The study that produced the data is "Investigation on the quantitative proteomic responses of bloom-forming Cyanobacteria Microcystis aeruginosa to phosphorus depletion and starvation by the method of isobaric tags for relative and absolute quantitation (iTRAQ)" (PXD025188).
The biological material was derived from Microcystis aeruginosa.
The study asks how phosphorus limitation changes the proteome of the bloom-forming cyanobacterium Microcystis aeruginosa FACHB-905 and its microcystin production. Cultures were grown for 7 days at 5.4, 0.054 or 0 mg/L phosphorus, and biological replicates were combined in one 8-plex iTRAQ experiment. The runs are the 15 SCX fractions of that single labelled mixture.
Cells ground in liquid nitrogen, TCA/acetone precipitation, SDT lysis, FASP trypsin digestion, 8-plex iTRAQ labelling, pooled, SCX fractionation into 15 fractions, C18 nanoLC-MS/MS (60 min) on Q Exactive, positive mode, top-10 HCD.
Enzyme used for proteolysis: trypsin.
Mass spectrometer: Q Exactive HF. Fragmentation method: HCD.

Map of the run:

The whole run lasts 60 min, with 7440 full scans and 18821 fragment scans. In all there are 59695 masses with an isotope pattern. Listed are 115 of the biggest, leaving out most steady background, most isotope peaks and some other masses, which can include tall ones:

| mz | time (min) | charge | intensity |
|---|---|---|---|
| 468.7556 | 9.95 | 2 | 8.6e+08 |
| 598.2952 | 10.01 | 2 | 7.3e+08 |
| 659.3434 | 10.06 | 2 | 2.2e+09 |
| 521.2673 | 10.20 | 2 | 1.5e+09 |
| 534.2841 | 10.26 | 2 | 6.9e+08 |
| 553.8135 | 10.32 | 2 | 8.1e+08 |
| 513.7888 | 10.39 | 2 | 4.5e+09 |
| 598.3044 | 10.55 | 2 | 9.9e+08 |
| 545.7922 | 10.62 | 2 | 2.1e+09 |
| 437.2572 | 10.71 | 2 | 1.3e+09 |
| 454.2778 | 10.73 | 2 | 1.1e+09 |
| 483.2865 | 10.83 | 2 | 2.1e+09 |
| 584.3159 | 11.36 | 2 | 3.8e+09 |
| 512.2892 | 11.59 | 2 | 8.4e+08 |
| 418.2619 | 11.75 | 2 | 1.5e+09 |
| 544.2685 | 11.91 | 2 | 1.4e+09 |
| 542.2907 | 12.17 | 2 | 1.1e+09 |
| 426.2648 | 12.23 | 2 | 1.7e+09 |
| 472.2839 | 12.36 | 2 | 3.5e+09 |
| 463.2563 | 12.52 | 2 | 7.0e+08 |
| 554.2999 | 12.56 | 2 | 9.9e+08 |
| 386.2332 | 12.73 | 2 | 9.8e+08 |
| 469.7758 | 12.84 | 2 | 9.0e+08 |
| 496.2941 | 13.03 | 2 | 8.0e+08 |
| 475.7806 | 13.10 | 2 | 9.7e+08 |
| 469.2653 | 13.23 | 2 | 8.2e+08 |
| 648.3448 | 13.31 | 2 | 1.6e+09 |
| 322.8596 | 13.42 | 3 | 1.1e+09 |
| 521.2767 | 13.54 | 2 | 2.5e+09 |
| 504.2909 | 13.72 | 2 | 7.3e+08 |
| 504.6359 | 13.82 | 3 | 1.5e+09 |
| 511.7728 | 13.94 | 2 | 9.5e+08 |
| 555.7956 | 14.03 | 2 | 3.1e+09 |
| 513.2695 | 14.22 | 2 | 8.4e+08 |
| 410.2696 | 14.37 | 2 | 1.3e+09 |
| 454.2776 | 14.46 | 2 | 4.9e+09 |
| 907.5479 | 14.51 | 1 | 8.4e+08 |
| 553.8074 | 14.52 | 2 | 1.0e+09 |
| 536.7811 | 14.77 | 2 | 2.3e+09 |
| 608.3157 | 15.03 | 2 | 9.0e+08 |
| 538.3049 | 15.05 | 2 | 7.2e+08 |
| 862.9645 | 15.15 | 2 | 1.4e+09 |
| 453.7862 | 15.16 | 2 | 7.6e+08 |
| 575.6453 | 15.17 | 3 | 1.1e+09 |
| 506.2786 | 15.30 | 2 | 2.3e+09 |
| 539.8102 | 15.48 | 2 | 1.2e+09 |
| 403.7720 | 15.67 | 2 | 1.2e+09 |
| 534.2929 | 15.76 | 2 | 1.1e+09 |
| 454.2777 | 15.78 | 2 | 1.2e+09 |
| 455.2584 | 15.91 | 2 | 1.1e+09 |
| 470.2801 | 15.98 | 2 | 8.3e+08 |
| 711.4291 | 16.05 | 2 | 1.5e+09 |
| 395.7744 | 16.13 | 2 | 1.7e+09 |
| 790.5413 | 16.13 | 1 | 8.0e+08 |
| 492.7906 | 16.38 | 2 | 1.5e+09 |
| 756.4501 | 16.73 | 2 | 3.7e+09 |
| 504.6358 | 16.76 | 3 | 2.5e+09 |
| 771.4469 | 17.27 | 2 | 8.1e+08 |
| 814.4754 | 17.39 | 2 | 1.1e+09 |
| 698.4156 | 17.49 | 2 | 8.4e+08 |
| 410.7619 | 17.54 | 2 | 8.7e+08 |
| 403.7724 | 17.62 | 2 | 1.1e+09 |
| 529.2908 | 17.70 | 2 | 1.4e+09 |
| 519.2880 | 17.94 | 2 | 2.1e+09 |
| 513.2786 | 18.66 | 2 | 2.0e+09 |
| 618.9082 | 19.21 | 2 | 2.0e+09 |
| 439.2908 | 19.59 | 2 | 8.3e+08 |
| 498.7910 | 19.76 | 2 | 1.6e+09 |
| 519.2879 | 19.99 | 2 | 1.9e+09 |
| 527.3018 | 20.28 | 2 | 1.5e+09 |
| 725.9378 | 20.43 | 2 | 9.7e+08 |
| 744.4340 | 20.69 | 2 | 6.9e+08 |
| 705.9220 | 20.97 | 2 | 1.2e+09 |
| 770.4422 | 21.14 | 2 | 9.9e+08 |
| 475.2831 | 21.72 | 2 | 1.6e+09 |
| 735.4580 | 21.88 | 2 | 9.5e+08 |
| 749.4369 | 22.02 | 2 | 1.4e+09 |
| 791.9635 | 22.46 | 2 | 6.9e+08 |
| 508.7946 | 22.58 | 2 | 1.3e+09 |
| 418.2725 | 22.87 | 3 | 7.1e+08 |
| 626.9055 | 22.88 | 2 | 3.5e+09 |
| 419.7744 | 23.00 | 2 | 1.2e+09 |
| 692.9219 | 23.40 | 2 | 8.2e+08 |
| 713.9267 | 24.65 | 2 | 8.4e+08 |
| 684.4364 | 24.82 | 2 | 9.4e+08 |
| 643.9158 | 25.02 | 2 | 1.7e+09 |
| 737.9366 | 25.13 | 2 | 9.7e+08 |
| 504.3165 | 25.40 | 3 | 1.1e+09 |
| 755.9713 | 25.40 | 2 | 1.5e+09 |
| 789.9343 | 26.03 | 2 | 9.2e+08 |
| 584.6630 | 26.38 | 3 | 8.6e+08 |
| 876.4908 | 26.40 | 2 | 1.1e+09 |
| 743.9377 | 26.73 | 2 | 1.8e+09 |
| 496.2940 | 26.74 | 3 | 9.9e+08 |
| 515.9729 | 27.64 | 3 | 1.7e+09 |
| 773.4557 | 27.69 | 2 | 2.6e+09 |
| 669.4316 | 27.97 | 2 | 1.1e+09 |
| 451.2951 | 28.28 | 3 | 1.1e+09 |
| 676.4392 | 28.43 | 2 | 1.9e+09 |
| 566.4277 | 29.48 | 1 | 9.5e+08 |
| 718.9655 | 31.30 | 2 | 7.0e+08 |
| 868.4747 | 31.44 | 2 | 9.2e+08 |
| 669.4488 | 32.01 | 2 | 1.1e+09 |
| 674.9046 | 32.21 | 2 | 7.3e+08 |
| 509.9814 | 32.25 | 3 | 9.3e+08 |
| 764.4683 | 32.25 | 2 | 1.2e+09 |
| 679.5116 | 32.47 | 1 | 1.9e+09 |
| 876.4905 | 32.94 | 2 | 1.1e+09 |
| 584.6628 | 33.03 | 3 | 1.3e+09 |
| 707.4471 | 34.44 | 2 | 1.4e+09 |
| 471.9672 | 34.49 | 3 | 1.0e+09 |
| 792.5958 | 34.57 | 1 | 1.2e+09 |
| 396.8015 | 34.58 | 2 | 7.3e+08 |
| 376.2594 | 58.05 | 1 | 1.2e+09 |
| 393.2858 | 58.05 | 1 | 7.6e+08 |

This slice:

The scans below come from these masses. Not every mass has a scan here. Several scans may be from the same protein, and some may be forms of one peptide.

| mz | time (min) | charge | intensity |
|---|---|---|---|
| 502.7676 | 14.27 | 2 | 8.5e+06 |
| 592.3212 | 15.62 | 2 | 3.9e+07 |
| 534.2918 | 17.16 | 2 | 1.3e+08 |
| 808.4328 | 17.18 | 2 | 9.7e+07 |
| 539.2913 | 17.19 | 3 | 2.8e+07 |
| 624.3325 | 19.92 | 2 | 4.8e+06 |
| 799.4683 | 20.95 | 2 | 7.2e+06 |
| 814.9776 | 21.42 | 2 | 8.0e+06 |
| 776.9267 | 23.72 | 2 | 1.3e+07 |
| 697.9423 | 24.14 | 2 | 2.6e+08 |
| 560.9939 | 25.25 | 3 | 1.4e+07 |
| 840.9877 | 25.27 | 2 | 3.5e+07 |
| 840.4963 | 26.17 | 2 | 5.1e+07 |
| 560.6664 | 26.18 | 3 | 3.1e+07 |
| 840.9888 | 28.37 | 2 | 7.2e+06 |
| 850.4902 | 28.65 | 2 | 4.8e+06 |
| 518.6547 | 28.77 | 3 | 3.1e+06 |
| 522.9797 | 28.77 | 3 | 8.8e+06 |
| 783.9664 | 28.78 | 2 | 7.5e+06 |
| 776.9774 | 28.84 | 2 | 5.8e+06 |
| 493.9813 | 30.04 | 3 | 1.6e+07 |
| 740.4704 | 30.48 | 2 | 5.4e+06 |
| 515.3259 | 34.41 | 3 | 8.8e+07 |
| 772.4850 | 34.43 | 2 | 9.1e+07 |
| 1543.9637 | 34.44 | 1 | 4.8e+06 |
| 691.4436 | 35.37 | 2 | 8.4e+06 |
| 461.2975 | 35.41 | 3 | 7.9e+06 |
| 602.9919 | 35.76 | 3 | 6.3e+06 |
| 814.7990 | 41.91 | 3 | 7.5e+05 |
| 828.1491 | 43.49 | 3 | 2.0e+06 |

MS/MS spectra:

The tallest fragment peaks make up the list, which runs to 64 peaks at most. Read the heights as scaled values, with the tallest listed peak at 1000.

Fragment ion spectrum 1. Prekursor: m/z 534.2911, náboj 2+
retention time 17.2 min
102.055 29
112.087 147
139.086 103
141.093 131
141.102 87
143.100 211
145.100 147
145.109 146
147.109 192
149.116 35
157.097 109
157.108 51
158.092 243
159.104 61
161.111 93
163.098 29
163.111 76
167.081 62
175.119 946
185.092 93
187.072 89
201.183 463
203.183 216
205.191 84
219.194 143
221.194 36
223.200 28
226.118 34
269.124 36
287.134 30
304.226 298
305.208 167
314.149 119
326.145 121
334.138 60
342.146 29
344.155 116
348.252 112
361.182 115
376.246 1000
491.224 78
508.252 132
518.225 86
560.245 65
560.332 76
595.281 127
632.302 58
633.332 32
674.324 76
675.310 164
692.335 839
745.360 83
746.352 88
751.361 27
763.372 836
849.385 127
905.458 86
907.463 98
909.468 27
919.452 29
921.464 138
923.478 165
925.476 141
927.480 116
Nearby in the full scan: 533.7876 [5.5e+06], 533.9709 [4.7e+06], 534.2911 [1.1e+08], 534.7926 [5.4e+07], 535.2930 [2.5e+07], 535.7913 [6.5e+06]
First choice: [iTRAQ8plex]-APSFGER - very high
From: Chaperonin GroEL (groEL2, B0JMZ9)
Ions assigned:
- 175.119: y1
- 361.182: y3
- 508.252: y4
- 595.281: y5
- 692.335: y6
- 376.246: b1
- 560.332: b3
- 157.108: y1-H2O
- 158.092: y1-NH3
- 287.134: y2-NH3
- 344.155: y3-NH3
- 491.224: y4-NH3
- 674.324: y6-H2O
- 675.310: y6-NH3
- 348.252: a1
- 157.097: int PS-CO
- 167.081: int PS-H2O
- 185.092: int PS
- 187.072: int GE
- 334.138: int FGE
- 518.225: int PSFGE
- 102.055: immonium E
- 112.087: immonium R-NH3

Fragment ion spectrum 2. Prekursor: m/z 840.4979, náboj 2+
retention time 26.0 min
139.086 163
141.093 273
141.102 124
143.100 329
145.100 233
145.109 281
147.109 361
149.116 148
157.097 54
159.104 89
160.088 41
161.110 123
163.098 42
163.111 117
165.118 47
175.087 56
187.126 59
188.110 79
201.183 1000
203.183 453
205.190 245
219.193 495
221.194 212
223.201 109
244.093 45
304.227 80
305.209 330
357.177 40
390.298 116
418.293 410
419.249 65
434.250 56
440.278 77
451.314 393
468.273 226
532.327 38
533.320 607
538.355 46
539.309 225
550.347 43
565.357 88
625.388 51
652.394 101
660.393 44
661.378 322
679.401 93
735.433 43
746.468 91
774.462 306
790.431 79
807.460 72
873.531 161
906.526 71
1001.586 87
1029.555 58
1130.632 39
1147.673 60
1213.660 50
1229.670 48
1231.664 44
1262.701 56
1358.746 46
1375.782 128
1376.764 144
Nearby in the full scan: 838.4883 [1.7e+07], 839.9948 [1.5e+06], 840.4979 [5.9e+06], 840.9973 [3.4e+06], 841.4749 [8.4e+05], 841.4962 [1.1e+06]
First choice: [iTRAQ8plex]-IDQLVQNNK[iTRAQ8plex] - very high
From: Glutaredoxin (MAE_53920, B0JGE8)
Ions assigned:
- 451.314: y1
- 565.357: y2
- 679.401: y3
- 807.460: y4
- 906.526: y5
- 1147.673: y7
- 1262.701: y8
- 418.293: b1
- 533.320: b2
- 661.378: b3
- 774.462: b4
- 873.531: b5
- 1001.586: b6
- 1229.670: b8
- 790.431: y4-NH3
- 1130.632: y7-NH3
- 390.298: a1
- 746.468: a4
- 357.177: int DQL
- 305.209: cleaved tag

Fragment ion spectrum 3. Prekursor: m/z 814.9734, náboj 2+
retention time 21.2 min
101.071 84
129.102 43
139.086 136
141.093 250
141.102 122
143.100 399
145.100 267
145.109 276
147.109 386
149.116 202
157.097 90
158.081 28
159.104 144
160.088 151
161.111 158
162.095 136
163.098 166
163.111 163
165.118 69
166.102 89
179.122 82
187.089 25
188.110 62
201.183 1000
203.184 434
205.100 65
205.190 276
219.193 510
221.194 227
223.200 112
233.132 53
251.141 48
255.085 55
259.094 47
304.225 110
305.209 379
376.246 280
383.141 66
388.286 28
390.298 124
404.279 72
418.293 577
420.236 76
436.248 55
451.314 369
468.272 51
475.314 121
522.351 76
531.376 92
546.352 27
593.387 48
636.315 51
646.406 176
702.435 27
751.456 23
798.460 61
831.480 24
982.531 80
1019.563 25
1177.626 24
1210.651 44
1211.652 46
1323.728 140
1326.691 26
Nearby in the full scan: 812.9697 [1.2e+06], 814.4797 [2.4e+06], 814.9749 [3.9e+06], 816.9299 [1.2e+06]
First choice: [iTRAQ8plex]-ILDSGSGTAAK[iTRAQ8plex] picked at isotope +1 - very high
From: Citramalate synthase (MAE_00040, B0JFN2)
Ions assigned:
- 451.314: y1
- 522.351: y2
- 593.387: y3
- 751.456: y5
- 982.531: y8
- 1210.651: y10
- 418.293: b1
- 531.376: b2
- 646.406: b3
- 1177.626: b10
- 390.298: a1
- 305.209: cleaved tag
- 1211.652: y10 13C

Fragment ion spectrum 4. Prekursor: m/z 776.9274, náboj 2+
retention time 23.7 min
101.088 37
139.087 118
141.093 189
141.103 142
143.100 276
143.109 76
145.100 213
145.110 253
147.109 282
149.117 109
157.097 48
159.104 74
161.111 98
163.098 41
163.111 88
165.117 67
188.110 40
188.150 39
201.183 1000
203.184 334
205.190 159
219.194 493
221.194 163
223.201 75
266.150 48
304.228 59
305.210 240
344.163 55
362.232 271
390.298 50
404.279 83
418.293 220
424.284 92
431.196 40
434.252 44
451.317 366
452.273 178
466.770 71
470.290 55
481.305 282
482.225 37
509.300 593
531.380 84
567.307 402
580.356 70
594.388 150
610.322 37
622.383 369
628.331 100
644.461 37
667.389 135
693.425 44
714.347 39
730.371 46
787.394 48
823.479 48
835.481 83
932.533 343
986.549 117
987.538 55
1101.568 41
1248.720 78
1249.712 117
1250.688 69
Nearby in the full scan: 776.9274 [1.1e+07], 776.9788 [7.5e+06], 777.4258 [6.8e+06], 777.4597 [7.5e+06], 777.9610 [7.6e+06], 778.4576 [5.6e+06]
First choice: [iTRAQ8plex]-FN[Deamidated]YGVSEK[iTRAQ8plex] - very high
From: Small ribosomal subunit protein uS4 (rpsD, B0JLP1)
Ions assigned:
- 451.317: y1
- 580.356: y2
- 667.389: y3
- 823.479: y5
- 986.549: y6
- 1101.568: y7
- 452.273: b1
- 567.307: b2
- 730.371: b3
- 787.394: b4
- 424.284: a1
- 305.210: cleaved tag

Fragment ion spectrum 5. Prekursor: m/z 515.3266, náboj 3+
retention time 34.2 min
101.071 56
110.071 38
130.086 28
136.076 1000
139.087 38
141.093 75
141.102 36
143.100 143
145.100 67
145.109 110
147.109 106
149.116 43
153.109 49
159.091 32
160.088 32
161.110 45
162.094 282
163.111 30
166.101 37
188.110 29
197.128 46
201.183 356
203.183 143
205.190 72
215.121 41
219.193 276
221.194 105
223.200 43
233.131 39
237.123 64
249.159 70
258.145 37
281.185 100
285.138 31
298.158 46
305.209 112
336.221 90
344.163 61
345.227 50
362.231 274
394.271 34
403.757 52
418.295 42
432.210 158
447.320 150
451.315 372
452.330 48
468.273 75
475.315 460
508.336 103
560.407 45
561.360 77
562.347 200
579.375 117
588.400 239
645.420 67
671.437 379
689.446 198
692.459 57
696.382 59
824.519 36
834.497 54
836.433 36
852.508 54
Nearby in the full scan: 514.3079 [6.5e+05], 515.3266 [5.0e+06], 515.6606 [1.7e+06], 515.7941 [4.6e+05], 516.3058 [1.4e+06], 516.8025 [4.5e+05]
First choice: [iTRAQ8plex]-GLLTYIQK[iTRAQ8plex] - very high
From: Small ribosomal subunit protein uS15 (rpsO, B0JPD9)
Ions assigned:
- 451.315: y1
- 579.375: y2
- 692.459: y3
- 362.231: b1
- 475.315: b2
- 588.400: b3
- 689.446: b4
- 852.508: b5
- 561.360: y2-H2O
- 562.347: y2-NH3
- 671.437: b4-H2O
- 834.497: b5-H2O
- 447.320: a2
- 560.407: a3
- 824.519: a5
- 101.071: immonium Q
- 136.076: immonium Y
- 305.209: cleaved tag

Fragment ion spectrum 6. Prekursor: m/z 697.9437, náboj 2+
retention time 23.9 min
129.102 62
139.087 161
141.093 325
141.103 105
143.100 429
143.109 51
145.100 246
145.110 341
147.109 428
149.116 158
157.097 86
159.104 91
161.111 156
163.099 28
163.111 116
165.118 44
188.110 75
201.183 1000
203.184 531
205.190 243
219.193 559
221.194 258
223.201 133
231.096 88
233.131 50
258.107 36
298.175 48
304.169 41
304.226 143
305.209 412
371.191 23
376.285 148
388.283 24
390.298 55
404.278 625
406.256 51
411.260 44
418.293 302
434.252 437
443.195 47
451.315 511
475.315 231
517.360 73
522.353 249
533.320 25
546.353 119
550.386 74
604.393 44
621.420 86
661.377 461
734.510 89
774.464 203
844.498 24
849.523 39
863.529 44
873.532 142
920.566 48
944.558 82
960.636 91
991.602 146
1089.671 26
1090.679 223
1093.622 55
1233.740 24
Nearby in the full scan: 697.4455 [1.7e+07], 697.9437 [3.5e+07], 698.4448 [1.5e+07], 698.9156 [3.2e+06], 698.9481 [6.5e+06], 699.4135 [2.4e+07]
First choice: [iTRAQ8plex]-VAADIVAK[iTRAQ8plex] - very high
From: Chaperonin GroEL (groEL2, B0JMZ9)
Ions assigned:
- 451.315: y1
- 522.353: y2
- 621.420: y3
- 734.510: y4
- 849.523: y5
- 920.566: y6
- 991.602: y7
- 404.278: b1
- 475.315: b2
- 546.353: b3
- 661.377: b4
- 774.464: b5
- 873.532: b6
- 944.558: b7
- 604.393: y3-NH3
- 376.285: a1
- 258.107: int AAD
- 371.191: int AADI
- 305.209: cleaved tag

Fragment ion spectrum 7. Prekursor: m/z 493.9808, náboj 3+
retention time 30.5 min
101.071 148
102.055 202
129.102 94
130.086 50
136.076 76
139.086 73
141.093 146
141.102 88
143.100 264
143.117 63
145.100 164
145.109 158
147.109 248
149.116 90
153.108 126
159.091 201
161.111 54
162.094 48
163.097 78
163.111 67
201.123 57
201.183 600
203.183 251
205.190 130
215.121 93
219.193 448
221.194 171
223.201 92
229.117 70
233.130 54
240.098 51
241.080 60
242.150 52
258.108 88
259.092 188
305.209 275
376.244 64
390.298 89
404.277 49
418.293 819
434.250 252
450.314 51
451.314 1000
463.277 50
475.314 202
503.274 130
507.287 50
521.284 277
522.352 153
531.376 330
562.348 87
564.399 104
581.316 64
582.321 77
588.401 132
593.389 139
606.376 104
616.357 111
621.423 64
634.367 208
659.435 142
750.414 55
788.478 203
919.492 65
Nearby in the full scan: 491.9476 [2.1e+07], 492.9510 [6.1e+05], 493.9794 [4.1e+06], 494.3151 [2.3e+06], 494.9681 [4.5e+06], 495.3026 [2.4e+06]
First choice: [iTRAQ8plex]-LIQEVAAK[iTRAQ8plex] - very high
From: Chaperonin GroEL (groEL2, B0JMZ9)
Ions assigned:
- 451.314: y1
- 522.352: y2
- 593.389: y3
- 418.293: b1
- 531.376: b2
- 659.435: b3
- 788.478: b4
- 390.298: a1
- 242.150: int VAA
- 101.071: immonium Q
- 102.055: immonium E
- 305.209: cleaved tag

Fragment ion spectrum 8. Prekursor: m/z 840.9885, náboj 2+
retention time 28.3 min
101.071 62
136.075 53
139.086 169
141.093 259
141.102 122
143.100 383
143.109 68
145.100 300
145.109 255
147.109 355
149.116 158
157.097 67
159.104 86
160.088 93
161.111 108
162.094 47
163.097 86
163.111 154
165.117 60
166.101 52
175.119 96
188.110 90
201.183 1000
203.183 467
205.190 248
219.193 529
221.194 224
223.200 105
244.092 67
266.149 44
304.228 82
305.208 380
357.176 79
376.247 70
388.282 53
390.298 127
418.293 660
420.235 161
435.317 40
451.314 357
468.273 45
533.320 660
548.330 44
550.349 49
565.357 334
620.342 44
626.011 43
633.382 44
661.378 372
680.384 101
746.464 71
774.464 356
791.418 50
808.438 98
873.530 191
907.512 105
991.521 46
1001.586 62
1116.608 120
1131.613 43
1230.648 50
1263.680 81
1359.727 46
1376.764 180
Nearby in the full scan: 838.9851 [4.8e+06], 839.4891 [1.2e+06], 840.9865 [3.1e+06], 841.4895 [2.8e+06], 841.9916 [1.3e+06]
Relative to scan 2, this peptide measures about 0.98 Da heavier. Recurring here: that scan's b1, b2, b3, b4, b5, b6, y1 and y2. Moved by the same mass: scan 2's b8 to 1230.648, y3 to 680.384, y4 to 808.438, y5 to 907.512, y8 to 1263.680.
First choice: [iTRAQ8plex]-IDQLVQN[Deamidated]NK[iTRAQ8plex] - very high
From: Glutaredoxin (MAE_53920, B0JGE8)
Ions assigned:
- 451.314: y1
- 565.357: y2
- 680.384: y3
- 808.438: y4
- 907.512: y5
- 1263.680: y8
- 418.293: b1
- 533.320: b2
- 661.378: b3
- 774.464: b4
- 873.530: b5
- 1001.586: b6
- 1116.608: b7
- 1230.648: b8
- 548.330: y2-NH3
- 791.418: y4-NH3
- 1131.613: y7-NH3
- 390.298: a1
- 633.382: a3
- 746.464: a4
- 357.176: int DQL
- 101.071: immonium Q
- 305.208: cleaved tag

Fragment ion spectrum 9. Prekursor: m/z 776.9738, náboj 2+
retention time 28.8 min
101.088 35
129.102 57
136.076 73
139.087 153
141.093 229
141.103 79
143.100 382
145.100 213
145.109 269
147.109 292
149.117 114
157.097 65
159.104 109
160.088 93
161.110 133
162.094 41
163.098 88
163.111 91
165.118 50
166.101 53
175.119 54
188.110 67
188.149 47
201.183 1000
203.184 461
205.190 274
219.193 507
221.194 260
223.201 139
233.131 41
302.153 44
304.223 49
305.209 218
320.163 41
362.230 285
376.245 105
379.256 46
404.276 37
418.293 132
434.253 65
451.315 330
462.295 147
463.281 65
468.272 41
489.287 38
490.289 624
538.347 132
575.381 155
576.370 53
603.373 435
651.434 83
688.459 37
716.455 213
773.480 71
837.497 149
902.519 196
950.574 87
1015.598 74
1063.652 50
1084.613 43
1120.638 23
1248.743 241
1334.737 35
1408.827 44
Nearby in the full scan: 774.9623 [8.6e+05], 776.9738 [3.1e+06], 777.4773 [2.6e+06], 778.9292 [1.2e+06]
First choice: [iTRAQ8plex]-GQIIGELSK[iTRAQ8plex] - very high
From: Haloacid dehalogenase-like hydrolase (MAE_63120, B0JLD5)
Ions assigned:
- 451.315: y1
- 538.347: y2
- 651.434: y3
- 837.497: y5
- 950.574: y6
- 1063.652: y7
- 362.230: b1
- 490.289: b2
- 603.373: b3
- 716.455: b4
- 773.480: b5
- 902.519: b6
- 1015.598: b7
- 1084.613: b8-H2O
- 462.295: a2
- 575.381: a3
- 688.459: a4
- 305.209: cleaved tag

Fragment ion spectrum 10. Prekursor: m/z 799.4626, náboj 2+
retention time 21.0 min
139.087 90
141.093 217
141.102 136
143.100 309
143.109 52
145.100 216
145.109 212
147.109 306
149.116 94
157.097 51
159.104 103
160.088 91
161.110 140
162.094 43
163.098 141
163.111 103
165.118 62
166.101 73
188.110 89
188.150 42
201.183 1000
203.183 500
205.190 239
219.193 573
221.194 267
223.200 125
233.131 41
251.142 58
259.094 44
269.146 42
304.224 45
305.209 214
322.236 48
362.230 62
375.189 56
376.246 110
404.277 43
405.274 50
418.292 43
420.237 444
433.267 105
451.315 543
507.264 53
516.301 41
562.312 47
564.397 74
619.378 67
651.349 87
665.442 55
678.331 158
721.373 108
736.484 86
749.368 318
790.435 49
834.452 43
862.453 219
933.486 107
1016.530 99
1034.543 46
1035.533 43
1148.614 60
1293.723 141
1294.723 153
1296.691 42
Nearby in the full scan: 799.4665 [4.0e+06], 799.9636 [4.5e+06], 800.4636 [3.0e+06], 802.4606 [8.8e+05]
First choice: [iTRAQ8plex]-DSGNAIATIK[iTRAQ8plex] - high
From: Citramalate synthase (MAE_00040, B0JFN2)
Ions assigned:
- 451.315: y1
- 564.397: y2
- 665.442: y3
- 736.484: y4
- 420.237: b1
- 507.264: b2
- 678.331: b4
- 749.368: b5
- 862.453: b6
- 933.486: b7
- 1034.543: b8
- 1016.530: b8-H2O
- 721.373: a5
- 834.452: a6
- 305.209: cleaved tag

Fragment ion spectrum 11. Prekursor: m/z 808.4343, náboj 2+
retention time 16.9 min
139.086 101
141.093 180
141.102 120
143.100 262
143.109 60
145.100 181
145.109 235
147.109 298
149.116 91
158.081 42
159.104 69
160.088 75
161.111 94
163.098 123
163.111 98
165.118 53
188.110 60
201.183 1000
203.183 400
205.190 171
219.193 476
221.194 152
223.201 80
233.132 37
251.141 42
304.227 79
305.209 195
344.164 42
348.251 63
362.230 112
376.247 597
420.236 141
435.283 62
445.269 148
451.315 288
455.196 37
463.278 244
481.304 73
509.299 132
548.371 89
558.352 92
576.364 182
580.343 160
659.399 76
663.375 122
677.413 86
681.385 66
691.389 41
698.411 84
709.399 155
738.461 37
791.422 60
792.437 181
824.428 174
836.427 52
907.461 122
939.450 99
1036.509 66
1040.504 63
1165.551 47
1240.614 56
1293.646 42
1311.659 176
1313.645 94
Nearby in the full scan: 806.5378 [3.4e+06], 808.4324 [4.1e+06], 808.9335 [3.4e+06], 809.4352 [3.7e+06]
First choice: [iTRAQ8plex]-ASLTN[Deamidated]DEEK[iTRAQ8plex] - very high
From: Chaperonin GroEL (groEL2, B0JMZ9)
Ions assigned:
- 451.315: y1
- 709.399: y3
- 824.428: y4
- 939.450: y5
- 1040.504: y6
- 1240.614: y8
- 376.247: b1
- 463.278: b2
- 576.364: b3
- 677.413: b4
- 792.437: b5
- 907.461: b6
- 1036.509: b7
- 1165.551: b8
- 691.389: y3-H2O
- 445.269: b2-H2O
- 558.352: b3-H2O
- 659.399: b4-H2O
- 348.251: a1
- 435.283: a2
- 548.371: a3
- 305.209: cleaved tag

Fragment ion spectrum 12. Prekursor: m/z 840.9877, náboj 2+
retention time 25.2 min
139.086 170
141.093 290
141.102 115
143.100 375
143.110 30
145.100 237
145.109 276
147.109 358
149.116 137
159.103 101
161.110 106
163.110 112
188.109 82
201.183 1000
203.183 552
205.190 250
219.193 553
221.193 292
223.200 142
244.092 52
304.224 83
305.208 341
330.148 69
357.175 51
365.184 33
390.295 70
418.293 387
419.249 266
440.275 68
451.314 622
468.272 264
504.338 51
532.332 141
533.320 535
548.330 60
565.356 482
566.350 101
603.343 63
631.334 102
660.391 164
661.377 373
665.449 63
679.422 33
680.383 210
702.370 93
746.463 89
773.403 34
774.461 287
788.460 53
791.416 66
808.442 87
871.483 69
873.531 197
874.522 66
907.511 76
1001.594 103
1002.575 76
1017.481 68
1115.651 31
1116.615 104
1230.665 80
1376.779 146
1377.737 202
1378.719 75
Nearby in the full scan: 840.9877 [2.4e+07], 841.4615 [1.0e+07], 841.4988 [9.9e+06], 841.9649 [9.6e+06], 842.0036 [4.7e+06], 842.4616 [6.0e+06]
Same precursor as scan 8, but 3 min earlier. Shared peaks include scan 8's b6, b7, b8, y1, y2, y3, y4 and y5.
First choice: [iTRAQ8plex]-IDQLVQN[Deamidated]NK[iTRAQ8plex] - very high
From: Glutaredoxin (MAE_53920, B0JGE8)
Ions assigned:
- 451.314: y1
- 565.356: y2
- 680.383: y3
- 808.442: y4
- 907.511: y5
- 418.293: b1
- 533.320: b2
- 661.377: b3
- 774.461: b4
- 873.531: b5
- 1001.594: b6
- 1116.615: b7
- 1230.665: b8
- 548.330: y2-NH3
- 791.416: y4-NH3
- 390.295: a1
- 746.463: a4
- 357.175: int DQL
- 305.208: cleaved tag

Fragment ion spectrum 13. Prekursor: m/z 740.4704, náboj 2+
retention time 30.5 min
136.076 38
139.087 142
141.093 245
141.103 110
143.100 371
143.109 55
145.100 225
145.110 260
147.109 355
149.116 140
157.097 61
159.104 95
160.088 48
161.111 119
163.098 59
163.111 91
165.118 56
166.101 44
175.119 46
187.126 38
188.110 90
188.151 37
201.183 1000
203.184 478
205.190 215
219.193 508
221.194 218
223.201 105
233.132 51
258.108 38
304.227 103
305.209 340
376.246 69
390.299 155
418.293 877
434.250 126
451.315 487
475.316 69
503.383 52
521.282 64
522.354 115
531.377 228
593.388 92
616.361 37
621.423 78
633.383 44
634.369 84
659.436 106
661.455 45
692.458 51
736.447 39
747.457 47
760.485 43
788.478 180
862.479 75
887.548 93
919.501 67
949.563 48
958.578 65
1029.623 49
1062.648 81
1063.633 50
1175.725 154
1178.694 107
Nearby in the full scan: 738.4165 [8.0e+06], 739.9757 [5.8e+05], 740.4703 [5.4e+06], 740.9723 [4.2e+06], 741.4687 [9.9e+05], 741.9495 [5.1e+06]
Same neutral mass as scan 7, at another charge and at about the same time. Shared peaks include scan 7's b1, b2, b3, b4, y1, y2 and y3.
First choice: [iTRAQ8plex]-LIQEVAAK[iTRAQ8plex] - very high
From: Chaperonin GroEL (groEL2, B0JMZ9)
Ions assigned:
- 451.315: y1
- 522.354: y2
- 593.388: y3
- 692.458: y4
- 949.563: y6
- 1062.648: y7
- 418.293: b1
- 531.377: b2
- 659.436: b3
- 788.478: b4
- 887.548: b5
- 958.578: b6
- 1029.623: b7
- 390.299: a1
- 503.383: a2
- 760.485: a4
- 305.209: cleaved tag

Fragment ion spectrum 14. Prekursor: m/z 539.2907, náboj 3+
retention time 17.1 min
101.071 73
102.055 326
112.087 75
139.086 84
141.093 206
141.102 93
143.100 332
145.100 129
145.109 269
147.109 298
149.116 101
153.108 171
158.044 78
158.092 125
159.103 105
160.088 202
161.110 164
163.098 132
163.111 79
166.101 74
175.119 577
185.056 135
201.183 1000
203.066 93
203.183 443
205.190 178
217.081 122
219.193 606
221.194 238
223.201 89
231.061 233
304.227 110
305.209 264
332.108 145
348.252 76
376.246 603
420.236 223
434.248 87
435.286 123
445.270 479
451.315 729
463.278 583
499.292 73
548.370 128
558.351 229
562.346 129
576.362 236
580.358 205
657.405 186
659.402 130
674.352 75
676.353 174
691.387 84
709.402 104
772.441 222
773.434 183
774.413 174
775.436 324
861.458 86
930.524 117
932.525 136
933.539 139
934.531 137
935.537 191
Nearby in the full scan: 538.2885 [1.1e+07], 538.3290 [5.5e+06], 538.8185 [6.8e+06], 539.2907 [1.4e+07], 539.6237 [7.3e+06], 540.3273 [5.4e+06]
Same neutral mass as scan 11, at another charge and at about the same time. Recurring here: scan 11's b1, b2, b3, y1 and y3.
First choice: [iTRAQ8plex]-ASLTN[Deamidated]DEEK[iTRAQ8plex] - high / [iTRAQ8plex]-ASLTNDEEK[iTRAQ8plex] picked at isotope +1 - very low
From: Chaperonin GroEL (groEL2, B0JMZ9)
Ions assigned (first sequence):
- 451.315: y1
- 580.358: y2
- 709.402: y3
- 376.246: b1
- 463.278: b2
- 576.362: b3
- 562.346: y2-H2O
- 691.387: y3-H2O
- 445.270: b2-H2O
- 558.351: b3-H2O
- 659.402: b4-H2O
- 348.252: a1
- 435.286: a2
- 548.370: a3
- 332.108: int TN[Deamidated]D
- 102.055: immonium E
- 305.209: cleaved tag

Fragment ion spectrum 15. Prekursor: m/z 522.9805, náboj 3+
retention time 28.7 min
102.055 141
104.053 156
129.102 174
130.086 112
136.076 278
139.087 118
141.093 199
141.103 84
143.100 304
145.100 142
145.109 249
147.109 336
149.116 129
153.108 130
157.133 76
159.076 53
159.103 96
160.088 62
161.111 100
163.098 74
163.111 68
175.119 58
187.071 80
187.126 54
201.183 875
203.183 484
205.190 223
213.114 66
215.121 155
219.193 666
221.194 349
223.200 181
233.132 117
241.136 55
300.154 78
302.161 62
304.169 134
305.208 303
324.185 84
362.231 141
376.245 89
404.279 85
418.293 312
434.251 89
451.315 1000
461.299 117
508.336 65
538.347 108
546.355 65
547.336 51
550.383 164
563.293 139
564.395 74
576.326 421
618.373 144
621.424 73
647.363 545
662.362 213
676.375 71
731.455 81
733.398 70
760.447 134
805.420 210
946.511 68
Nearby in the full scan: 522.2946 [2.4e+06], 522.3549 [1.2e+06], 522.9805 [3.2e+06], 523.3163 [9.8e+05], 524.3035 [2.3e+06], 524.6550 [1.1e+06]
First choice: [iTRAQ8plex]-GVN[Deamidated]ALADAVK[iTRAQ8plex] - very high
From: Chaperonin GroEL (groEL2, B0JMZ9)
Ions assigned:
- 451.315: y1
- 550.383: y2
- 621.424: y3
- 362.231: b1
- 461.299: b2
- 576.326: b3
- 647.363: b4
- 760.447: b5
- 946.511: b7
- 300.154: int N[Deamidated]AL
- 305.208: cleaved tag

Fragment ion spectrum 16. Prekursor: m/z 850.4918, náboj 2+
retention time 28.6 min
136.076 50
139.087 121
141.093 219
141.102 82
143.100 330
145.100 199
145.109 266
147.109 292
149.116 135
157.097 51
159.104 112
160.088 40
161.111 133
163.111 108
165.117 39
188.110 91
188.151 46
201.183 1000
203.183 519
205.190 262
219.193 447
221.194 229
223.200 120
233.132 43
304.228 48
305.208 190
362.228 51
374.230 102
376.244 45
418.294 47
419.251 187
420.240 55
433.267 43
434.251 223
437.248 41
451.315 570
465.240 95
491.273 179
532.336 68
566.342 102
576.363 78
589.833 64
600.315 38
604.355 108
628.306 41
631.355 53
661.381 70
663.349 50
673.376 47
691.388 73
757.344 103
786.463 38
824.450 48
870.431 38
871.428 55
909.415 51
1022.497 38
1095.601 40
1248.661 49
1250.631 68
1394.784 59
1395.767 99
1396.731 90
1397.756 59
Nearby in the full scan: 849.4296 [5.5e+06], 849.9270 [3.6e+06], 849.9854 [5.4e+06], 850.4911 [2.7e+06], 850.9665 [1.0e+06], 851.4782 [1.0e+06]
First choice: [iTRAQ8plex]-EGISLSLEDK[iTRAQ8plex] picked at isotope +1 - very high
From: Citramalate synthase (MAE_00040, B0JFN2)
Ions assigned:
- 451.315: y1
- 566.342: y2
- 434.251: b1
- 491.273: b2
- 604.355: b3
- 691.388: b4
- 1248.661: b9
- 673.376: b4-H2O
- 786.463: b5-H2O
- 576.363: a3
- 305.208: cleaved tag

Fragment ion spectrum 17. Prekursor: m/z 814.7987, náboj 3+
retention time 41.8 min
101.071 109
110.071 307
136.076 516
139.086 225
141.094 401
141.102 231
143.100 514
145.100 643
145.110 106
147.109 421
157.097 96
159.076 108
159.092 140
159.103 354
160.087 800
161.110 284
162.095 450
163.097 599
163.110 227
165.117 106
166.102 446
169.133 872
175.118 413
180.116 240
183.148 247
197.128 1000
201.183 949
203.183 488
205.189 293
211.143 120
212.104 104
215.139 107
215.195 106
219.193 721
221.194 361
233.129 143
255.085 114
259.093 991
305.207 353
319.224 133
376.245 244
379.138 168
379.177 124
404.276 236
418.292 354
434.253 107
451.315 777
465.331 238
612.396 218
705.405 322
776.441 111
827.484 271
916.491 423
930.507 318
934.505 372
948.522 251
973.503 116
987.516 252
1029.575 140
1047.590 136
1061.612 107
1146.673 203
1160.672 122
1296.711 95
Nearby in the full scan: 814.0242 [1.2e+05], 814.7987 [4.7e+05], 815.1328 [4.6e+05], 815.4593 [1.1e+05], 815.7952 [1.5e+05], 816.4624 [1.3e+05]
First choice: unidentified

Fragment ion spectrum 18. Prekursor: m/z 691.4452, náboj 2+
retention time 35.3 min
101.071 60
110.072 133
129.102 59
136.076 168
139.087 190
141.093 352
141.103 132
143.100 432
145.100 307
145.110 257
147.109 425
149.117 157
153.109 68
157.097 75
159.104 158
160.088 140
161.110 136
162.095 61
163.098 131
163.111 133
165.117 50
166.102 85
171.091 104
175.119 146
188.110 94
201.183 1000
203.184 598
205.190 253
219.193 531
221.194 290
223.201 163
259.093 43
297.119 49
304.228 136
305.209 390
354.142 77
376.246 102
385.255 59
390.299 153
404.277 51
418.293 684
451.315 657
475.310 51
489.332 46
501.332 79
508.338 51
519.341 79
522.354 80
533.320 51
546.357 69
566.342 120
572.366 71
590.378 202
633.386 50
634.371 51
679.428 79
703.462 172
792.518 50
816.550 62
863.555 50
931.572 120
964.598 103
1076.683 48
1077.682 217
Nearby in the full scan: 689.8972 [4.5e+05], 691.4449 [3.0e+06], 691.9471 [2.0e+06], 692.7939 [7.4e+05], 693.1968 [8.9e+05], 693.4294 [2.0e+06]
First choice: [iTRAQ8plex]-LTALIDK[iTRAQ8plex] - high
From: DUF4926 domain-containing protein (MAE_47810, B0JVL0)
Ions assigned:
- 451.315: y1
- 566.342: y2
- 679.428: y3
- 792.518: y4
- 863.555: y5
- 964.598: y6
- 418.293: b1
- 519.341: b2
- 590.378: b3
- 703.462: b4
- 816.550: b5
- 931.572: b6
- 501.332: b2-H2O
- 572.366: b3-H2O
- 390.299: a1
- 305.209: cleaved tag

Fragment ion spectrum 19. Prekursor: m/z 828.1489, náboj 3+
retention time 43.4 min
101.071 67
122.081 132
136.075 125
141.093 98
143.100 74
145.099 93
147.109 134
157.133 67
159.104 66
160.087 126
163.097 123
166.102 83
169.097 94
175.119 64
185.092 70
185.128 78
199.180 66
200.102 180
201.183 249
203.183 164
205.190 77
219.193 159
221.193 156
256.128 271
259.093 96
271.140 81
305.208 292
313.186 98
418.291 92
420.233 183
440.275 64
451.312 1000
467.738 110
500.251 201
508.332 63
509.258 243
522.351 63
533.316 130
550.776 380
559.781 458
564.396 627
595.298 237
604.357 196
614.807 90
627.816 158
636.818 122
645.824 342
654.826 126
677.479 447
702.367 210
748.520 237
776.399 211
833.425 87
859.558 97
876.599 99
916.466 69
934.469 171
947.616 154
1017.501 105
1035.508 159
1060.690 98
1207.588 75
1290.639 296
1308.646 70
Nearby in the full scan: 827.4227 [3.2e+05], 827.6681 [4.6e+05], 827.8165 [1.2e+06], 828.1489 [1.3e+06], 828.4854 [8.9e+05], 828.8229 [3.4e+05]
First choice: [iTRAQ8plex]-DLAGDGTTTATIIAQALIK[iTRAQ8plex] picked at isotope +1 - very high
From: Chaperonin GroEL (groEL2, B0JMZ9)
Ions assigned:
- 451.312: y1
- 564.396: y2
- 677.479: y3
- 748.520: y4
- 947.616: y6
- 1060.690: y7
- 420.233: b1
- 533.316: b2
- 604.357: b3
- 776.399: b5
- 833.425: b6
- 934.469: b7
- 1035.508: b8
- 1207.588: b10
- 1308.646: b11
- 859.558: y5-NH3
- 916.466: b7-H2O
- 1017.501: b8-H2O
- 1290.639: b11-H2O
- 157.133: int LA-CO
- 185.128: int LA
- 200.102: int AQ
- 271.140: int AQA
- 313.186: int IAQ
- 101.071: immonium Q
- 305.208: cleaved tag

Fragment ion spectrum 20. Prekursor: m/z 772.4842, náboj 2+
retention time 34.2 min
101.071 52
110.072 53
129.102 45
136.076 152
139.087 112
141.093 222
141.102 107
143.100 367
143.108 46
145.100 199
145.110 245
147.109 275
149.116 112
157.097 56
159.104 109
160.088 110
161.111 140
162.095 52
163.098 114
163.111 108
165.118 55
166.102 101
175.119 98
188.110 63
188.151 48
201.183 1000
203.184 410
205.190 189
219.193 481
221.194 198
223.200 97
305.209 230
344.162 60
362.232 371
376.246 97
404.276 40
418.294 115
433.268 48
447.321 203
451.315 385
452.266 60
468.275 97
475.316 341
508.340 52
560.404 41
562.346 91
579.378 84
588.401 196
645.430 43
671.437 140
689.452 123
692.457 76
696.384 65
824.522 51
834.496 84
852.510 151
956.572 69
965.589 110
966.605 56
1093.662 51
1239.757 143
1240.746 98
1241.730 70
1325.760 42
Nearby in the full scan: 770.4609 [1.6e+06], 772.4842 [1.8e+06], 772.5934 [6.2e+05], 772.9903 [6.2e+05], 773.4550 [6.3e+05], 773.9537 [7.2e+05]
The same neutral mass as scan 5, at another charge and at about the same time. Shared peaks include that scan's b1, b2, b3, b4, b5, y1, y2 and y3.
First choice: [iTRAQ8plex]-GLLTYIQK[iTRAQ8plex] - very high
From: Small ribosomal subunit protein uS15 (rpsO, B0JPD9)
Ions assigned:
- 451.315: y1
- 579.378: y2
- 692.457: y3
- 956.572: y5
- 362.232: b1
- 475.316: b2
- 588.401: b3
- 689.452: b4
- 852.510: b5
- 965.589: b6
- 1093.662: b7
- 562.346: y2-NH3
- 671.437: b4-H2O
- 834.496: b5-H2O
- 447.321: a2
- 560.404: a3
- 101.071: immonium Q
- 136.076: immonium Y
- 305.209: cleaved tag

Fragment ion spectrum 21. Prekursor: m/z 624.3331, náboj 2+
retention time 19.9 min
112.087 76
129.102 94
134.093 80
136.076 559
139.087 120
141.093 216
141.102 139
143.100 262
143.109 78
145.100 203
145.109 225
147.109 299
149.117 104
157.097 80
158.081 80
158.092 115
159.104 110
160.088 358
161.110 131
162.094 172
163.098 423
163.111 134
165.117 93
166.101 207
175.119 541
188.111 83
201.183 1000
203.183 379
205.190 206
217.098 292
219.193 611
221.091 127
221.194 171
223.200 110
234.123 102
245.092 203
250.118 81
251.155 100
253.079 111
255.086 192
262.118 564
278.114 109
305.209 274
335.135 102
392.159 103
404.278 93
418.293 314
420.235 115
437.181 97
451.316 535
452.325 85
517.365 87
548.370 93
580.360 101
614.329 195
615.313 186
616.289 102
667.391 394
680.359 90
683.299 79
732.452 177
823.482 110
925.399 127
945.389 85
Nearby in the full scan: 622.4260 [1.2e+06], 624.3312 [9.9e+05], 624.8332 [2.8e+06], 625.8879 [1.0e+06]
Against scan 4, this peptide measures about 305.19 Da lighter. Shared peaks include that scan's y1, y2, y3 and y5. Moved by the same mass: that scan's b2 to 262.118.
First choice: FNYGVSEK[iTRAQ8plex] - very high
From: Small ribosomal subunit protein uS4 (rpsD, B0JLP1)
Ions assigned:
- 451.316: y1
- 580.360: y2
- 667.391: y3
- 823.482: y5
- 262.118: b2
- 245.092: b2-NH3
- 234.123: a2
- 136.076: immonium Y

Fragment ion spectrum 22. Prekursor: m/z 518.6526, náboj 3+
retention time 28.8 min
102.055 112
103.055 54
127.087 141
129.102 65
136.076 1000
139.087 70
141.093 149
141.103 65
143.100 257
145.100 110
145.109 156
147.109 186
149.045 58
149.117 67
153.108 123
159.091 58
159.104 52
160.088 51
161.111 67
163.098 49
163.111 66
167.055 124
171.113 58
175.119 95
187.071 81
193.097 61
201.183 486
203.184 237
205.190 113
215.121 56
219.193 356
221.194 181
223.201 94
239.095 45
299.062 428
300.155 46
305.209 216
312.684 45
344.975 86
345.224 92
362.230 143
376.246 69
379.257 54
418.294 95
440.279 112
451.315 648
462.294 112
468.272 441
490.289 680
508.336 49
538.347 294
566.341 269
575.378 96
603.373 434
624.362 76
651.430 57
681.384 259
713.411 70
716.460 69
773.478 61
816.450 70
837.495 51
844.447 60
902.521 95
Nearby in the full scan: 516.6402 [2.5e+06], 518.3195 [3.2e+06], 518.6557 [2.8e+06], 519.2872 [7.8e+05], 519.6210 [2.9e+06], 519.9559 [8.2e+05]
First choice: [iTRAQ8plex]-GQIIGELSK[iTRAQ8plex] picked at isotope +1 - very high
From: Haloacid dehalogenase-like hydrolase (MAE_63120, B0JLD5)
Ions assigned:
- 451.315: y1
- 538.347: y2
- 651.430: y3
- 837.495: y5
- 362.230: b1
- 490.289: b2
- 603.373: b3
- 716.460: b4
- 773.478: b5
- 902.521: b6
- 462.294: a2
- 575.378: a3
- 300.155: int IGE
- 102.055: immonium E
- 305.209: cleaved tag

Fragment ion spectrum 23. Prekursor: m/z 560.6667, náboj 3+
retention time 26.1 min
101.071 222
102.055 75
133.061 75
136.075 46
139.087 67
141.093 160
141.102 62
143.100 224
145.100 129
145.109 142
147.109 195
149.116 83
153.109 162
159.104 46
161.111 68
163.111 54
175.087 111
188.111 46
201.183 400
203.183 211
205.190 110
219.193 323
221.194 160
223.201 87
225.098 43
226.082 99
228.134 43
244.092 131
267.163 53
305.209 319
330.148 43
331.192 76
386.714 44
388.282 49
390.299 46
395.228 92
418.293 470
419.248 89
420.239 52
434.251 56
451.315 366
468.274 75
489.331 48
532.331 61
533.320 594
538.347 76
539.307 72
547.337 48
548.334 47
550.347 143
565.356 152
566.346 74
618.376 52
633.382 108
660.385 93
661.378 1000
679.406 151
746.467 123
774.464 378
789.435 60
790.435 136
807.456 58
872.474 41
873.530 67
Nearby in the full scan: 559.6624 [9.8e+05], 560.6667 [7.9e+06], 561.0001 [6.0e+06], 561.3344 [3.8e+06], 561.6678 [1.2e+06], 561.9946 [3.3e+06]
The same neutral mass as scan 2, in a different charge state and at about the same time. The peaks in common include that scan's b2, b3, b4, b5, y1, y2, y3 and y4.
First choice: [iTRAQ8plex]-IDQLVQNNK[iTRAQ8plex] - very high
From: Glutaredoxin (MAE_53920, B0JGE8)
Ions assigned:
- 451.315: y1
- 565.356: y2
- 679.406: y3
- 807.456: y4
- 418.293: b1
- 533.320: b2
- 661.378: b3
- 774.464: b4
- 873.530: b5
- 548.334: y2-NH3
- 790.435: y4-NH3
- 390.299: a1
- 633.382: a3
- 746.467: a4
- 101.071: immonium Q
- 305.209: cleaved tag

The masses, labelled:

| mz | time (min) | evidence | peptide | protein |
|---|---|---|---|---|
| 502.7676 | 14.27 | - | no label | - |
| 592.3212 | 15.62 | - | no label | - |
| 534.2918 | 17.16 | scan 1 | [iTRAQ8plex]-APSFGER | groEL2 |
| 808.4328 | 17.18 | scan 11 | [iTRAQ8plex]-ASLTN[Deamidated]DEEK[iTRAQ8plex] | groEL2 |
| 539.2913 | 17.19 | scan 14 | [iTRAQ8plex]-ASLTN[Deamidated]DEEK[iTRAQ8plex] | groEL2 |
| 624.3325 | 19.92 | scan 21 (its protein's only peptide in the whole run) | FNYGVSEK[iTRAQ8plex] | rpsD (rests on one peptide) |
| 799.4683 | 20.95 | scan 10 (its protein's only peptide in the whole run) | [iTRAQ8plex]-DSGNAIATIK[iTRAQ8plex] | Citramalate synthase (B0JFN2) (rests on one peptide) |
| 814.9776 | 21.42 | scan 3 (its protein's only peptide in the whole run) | [iTRAQ8plex]-ILDSGSGTAAK[iTRAQ8plex] picked at isotope +1 | Citramalate synthase (B0JFN2) (rests on one peptide) |
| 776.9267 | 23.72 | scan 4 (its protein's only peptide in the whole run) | [iTRAQ8plex]-FN[Deamidated]YGVSEK[iTRAQ8plex] | rpsD (rests on one peptide) |
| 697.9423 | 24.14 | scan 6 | [iTRAQ8plex]-VAADIVAK[iTRAQ8plex] | groEL2 |
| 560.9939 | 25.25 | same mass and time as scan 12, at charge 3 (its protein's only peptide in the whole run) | [iTRAQ8plex]-IDQLVQN[Deamidated]NK[iTRAQ8plex] | Glutaredoxin (B0JGE8) (rests on one peptide) |
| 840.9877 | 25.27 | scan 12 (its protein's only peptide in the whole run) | [iTRAQ8plex]-IDQLVQN[Deamidated]NK[iTRAQ8plex] | Glutaredoxin (B0JGE8) (rests on one peptide) |
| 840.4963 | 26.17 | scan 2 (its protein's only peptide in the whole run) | [iTRAQ8plex]-IDQLVQNNK[iTRAQ8plex] | Glutaredoxin (B0JGE8) (rests on one peptide) |
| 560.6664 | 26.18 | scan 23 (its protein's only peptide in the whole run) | [iTRAQ8plex]-IDQLVQNNK[iTRAQ8plex] | Glutaredoxin (B0JGE8) (rests on one peptide) |
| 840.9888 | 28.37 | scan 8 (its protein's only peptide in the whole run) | [iTRAQ8plex]-IDQLVQN[Deamidated]NK[iTRAQ8plex] | Glutaredoxin (B0JGE8) (rests on one peptide) |
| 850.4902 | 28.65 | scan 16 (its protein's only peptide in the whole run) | [iTRAQ8plex]-EGISLSLEDK[iTRAQ8plex] picked at isotope +1 | Citramalate synthase (B0JFN2) (rests on one peptide) |
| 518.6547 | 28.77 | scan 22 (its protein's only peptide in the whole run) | [iTRAQ8plex]-GQIIGELSK[iTRAQ8plex] picked at isotope +1 | Haloacid dehalogenase-like hydrolase (B0JLD5) (rests on one peptide) |
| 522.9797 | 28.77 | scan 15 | [iTRAQ8plex]-GVN[Deamidated]ALADAVK[iTRAQ8plex] | groEL2 |
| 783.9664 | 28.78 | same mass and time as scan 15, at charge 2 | [iTRAQ8plex]-GVN[Deamidated]ALADAVK[iTRAQ8plex] | groEL2 |
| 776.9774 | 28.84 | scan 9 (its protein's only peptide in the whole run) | [iTRAQ8plex]-GQIIGELSK[iTRAQ8plex] | Haloacid dehalogenase-like hydrolase (B0JLD5) (rests on one peptide) |
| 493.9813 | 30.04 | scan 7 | [iTRAQ8plex]-LIQEVAAK[iTRAQ8plex] | groEL2 |
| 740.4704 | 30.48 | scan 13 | [iTRAQ8plex]-LIQEVAAK[iTRAQ8plex] | groEL2 |
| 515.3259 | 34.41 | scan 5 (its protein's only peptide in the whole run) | [iTRAQ8plex]-GLLTYIQK[iTRAQ8plex] | rpsO (rests on one peptide) |
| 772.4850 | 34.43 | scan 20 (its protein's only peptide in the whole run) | [iTRAQ8plex]-GLLTYIQK[iTRAQ8plex] | rpsO (rests on one peptide) |
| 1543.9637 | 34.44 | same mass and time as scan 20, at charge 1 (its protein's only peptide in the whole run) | [iTRAQ8plex]-GLLTYIQK[iTRAQ8plex] | rpsO (rests on one peptide) |
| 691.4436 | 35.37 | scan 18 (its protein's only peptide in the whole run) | [iTRAQ8plex]-LTALIDK[iTRAQ8plex] | DUF4926 domain-containing protein (B0JVL0) (rests on one peptide) |
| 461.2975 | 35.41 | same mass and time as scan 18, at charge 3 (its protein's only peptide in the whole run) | [iTRAQ8plex]-LTALIDK[iTRAQ8plex] | DUF4926 domain-containing protein (B0JVL0) (rests on one peptide) |
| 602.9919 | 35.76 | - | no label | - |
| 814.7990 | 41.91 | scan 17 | no label | - |
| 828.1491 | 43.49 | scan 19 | [iTRAQ8plex]-DLAGDGTTTATIIAQALIK[iTRAQ8plex] picked at isotope +1 | groEL2 |

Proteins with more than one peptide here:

- Scans 1, 6, 7, 11, 13, 14, 15 and 19: 6 peptides of Chaperonin GroEL (groEL2, B0JMZ9). These scans cover residues 18-27, 72-79, 82-100, 276-282 and 431-447 of its 557 residues.
- Scans 3, 10 and 16: 3 peptides of Citramalate synthase (MAE_00040, B0JFN2). These scans cover residues 21-30, 420-429 and 477-487 of its 546 residues.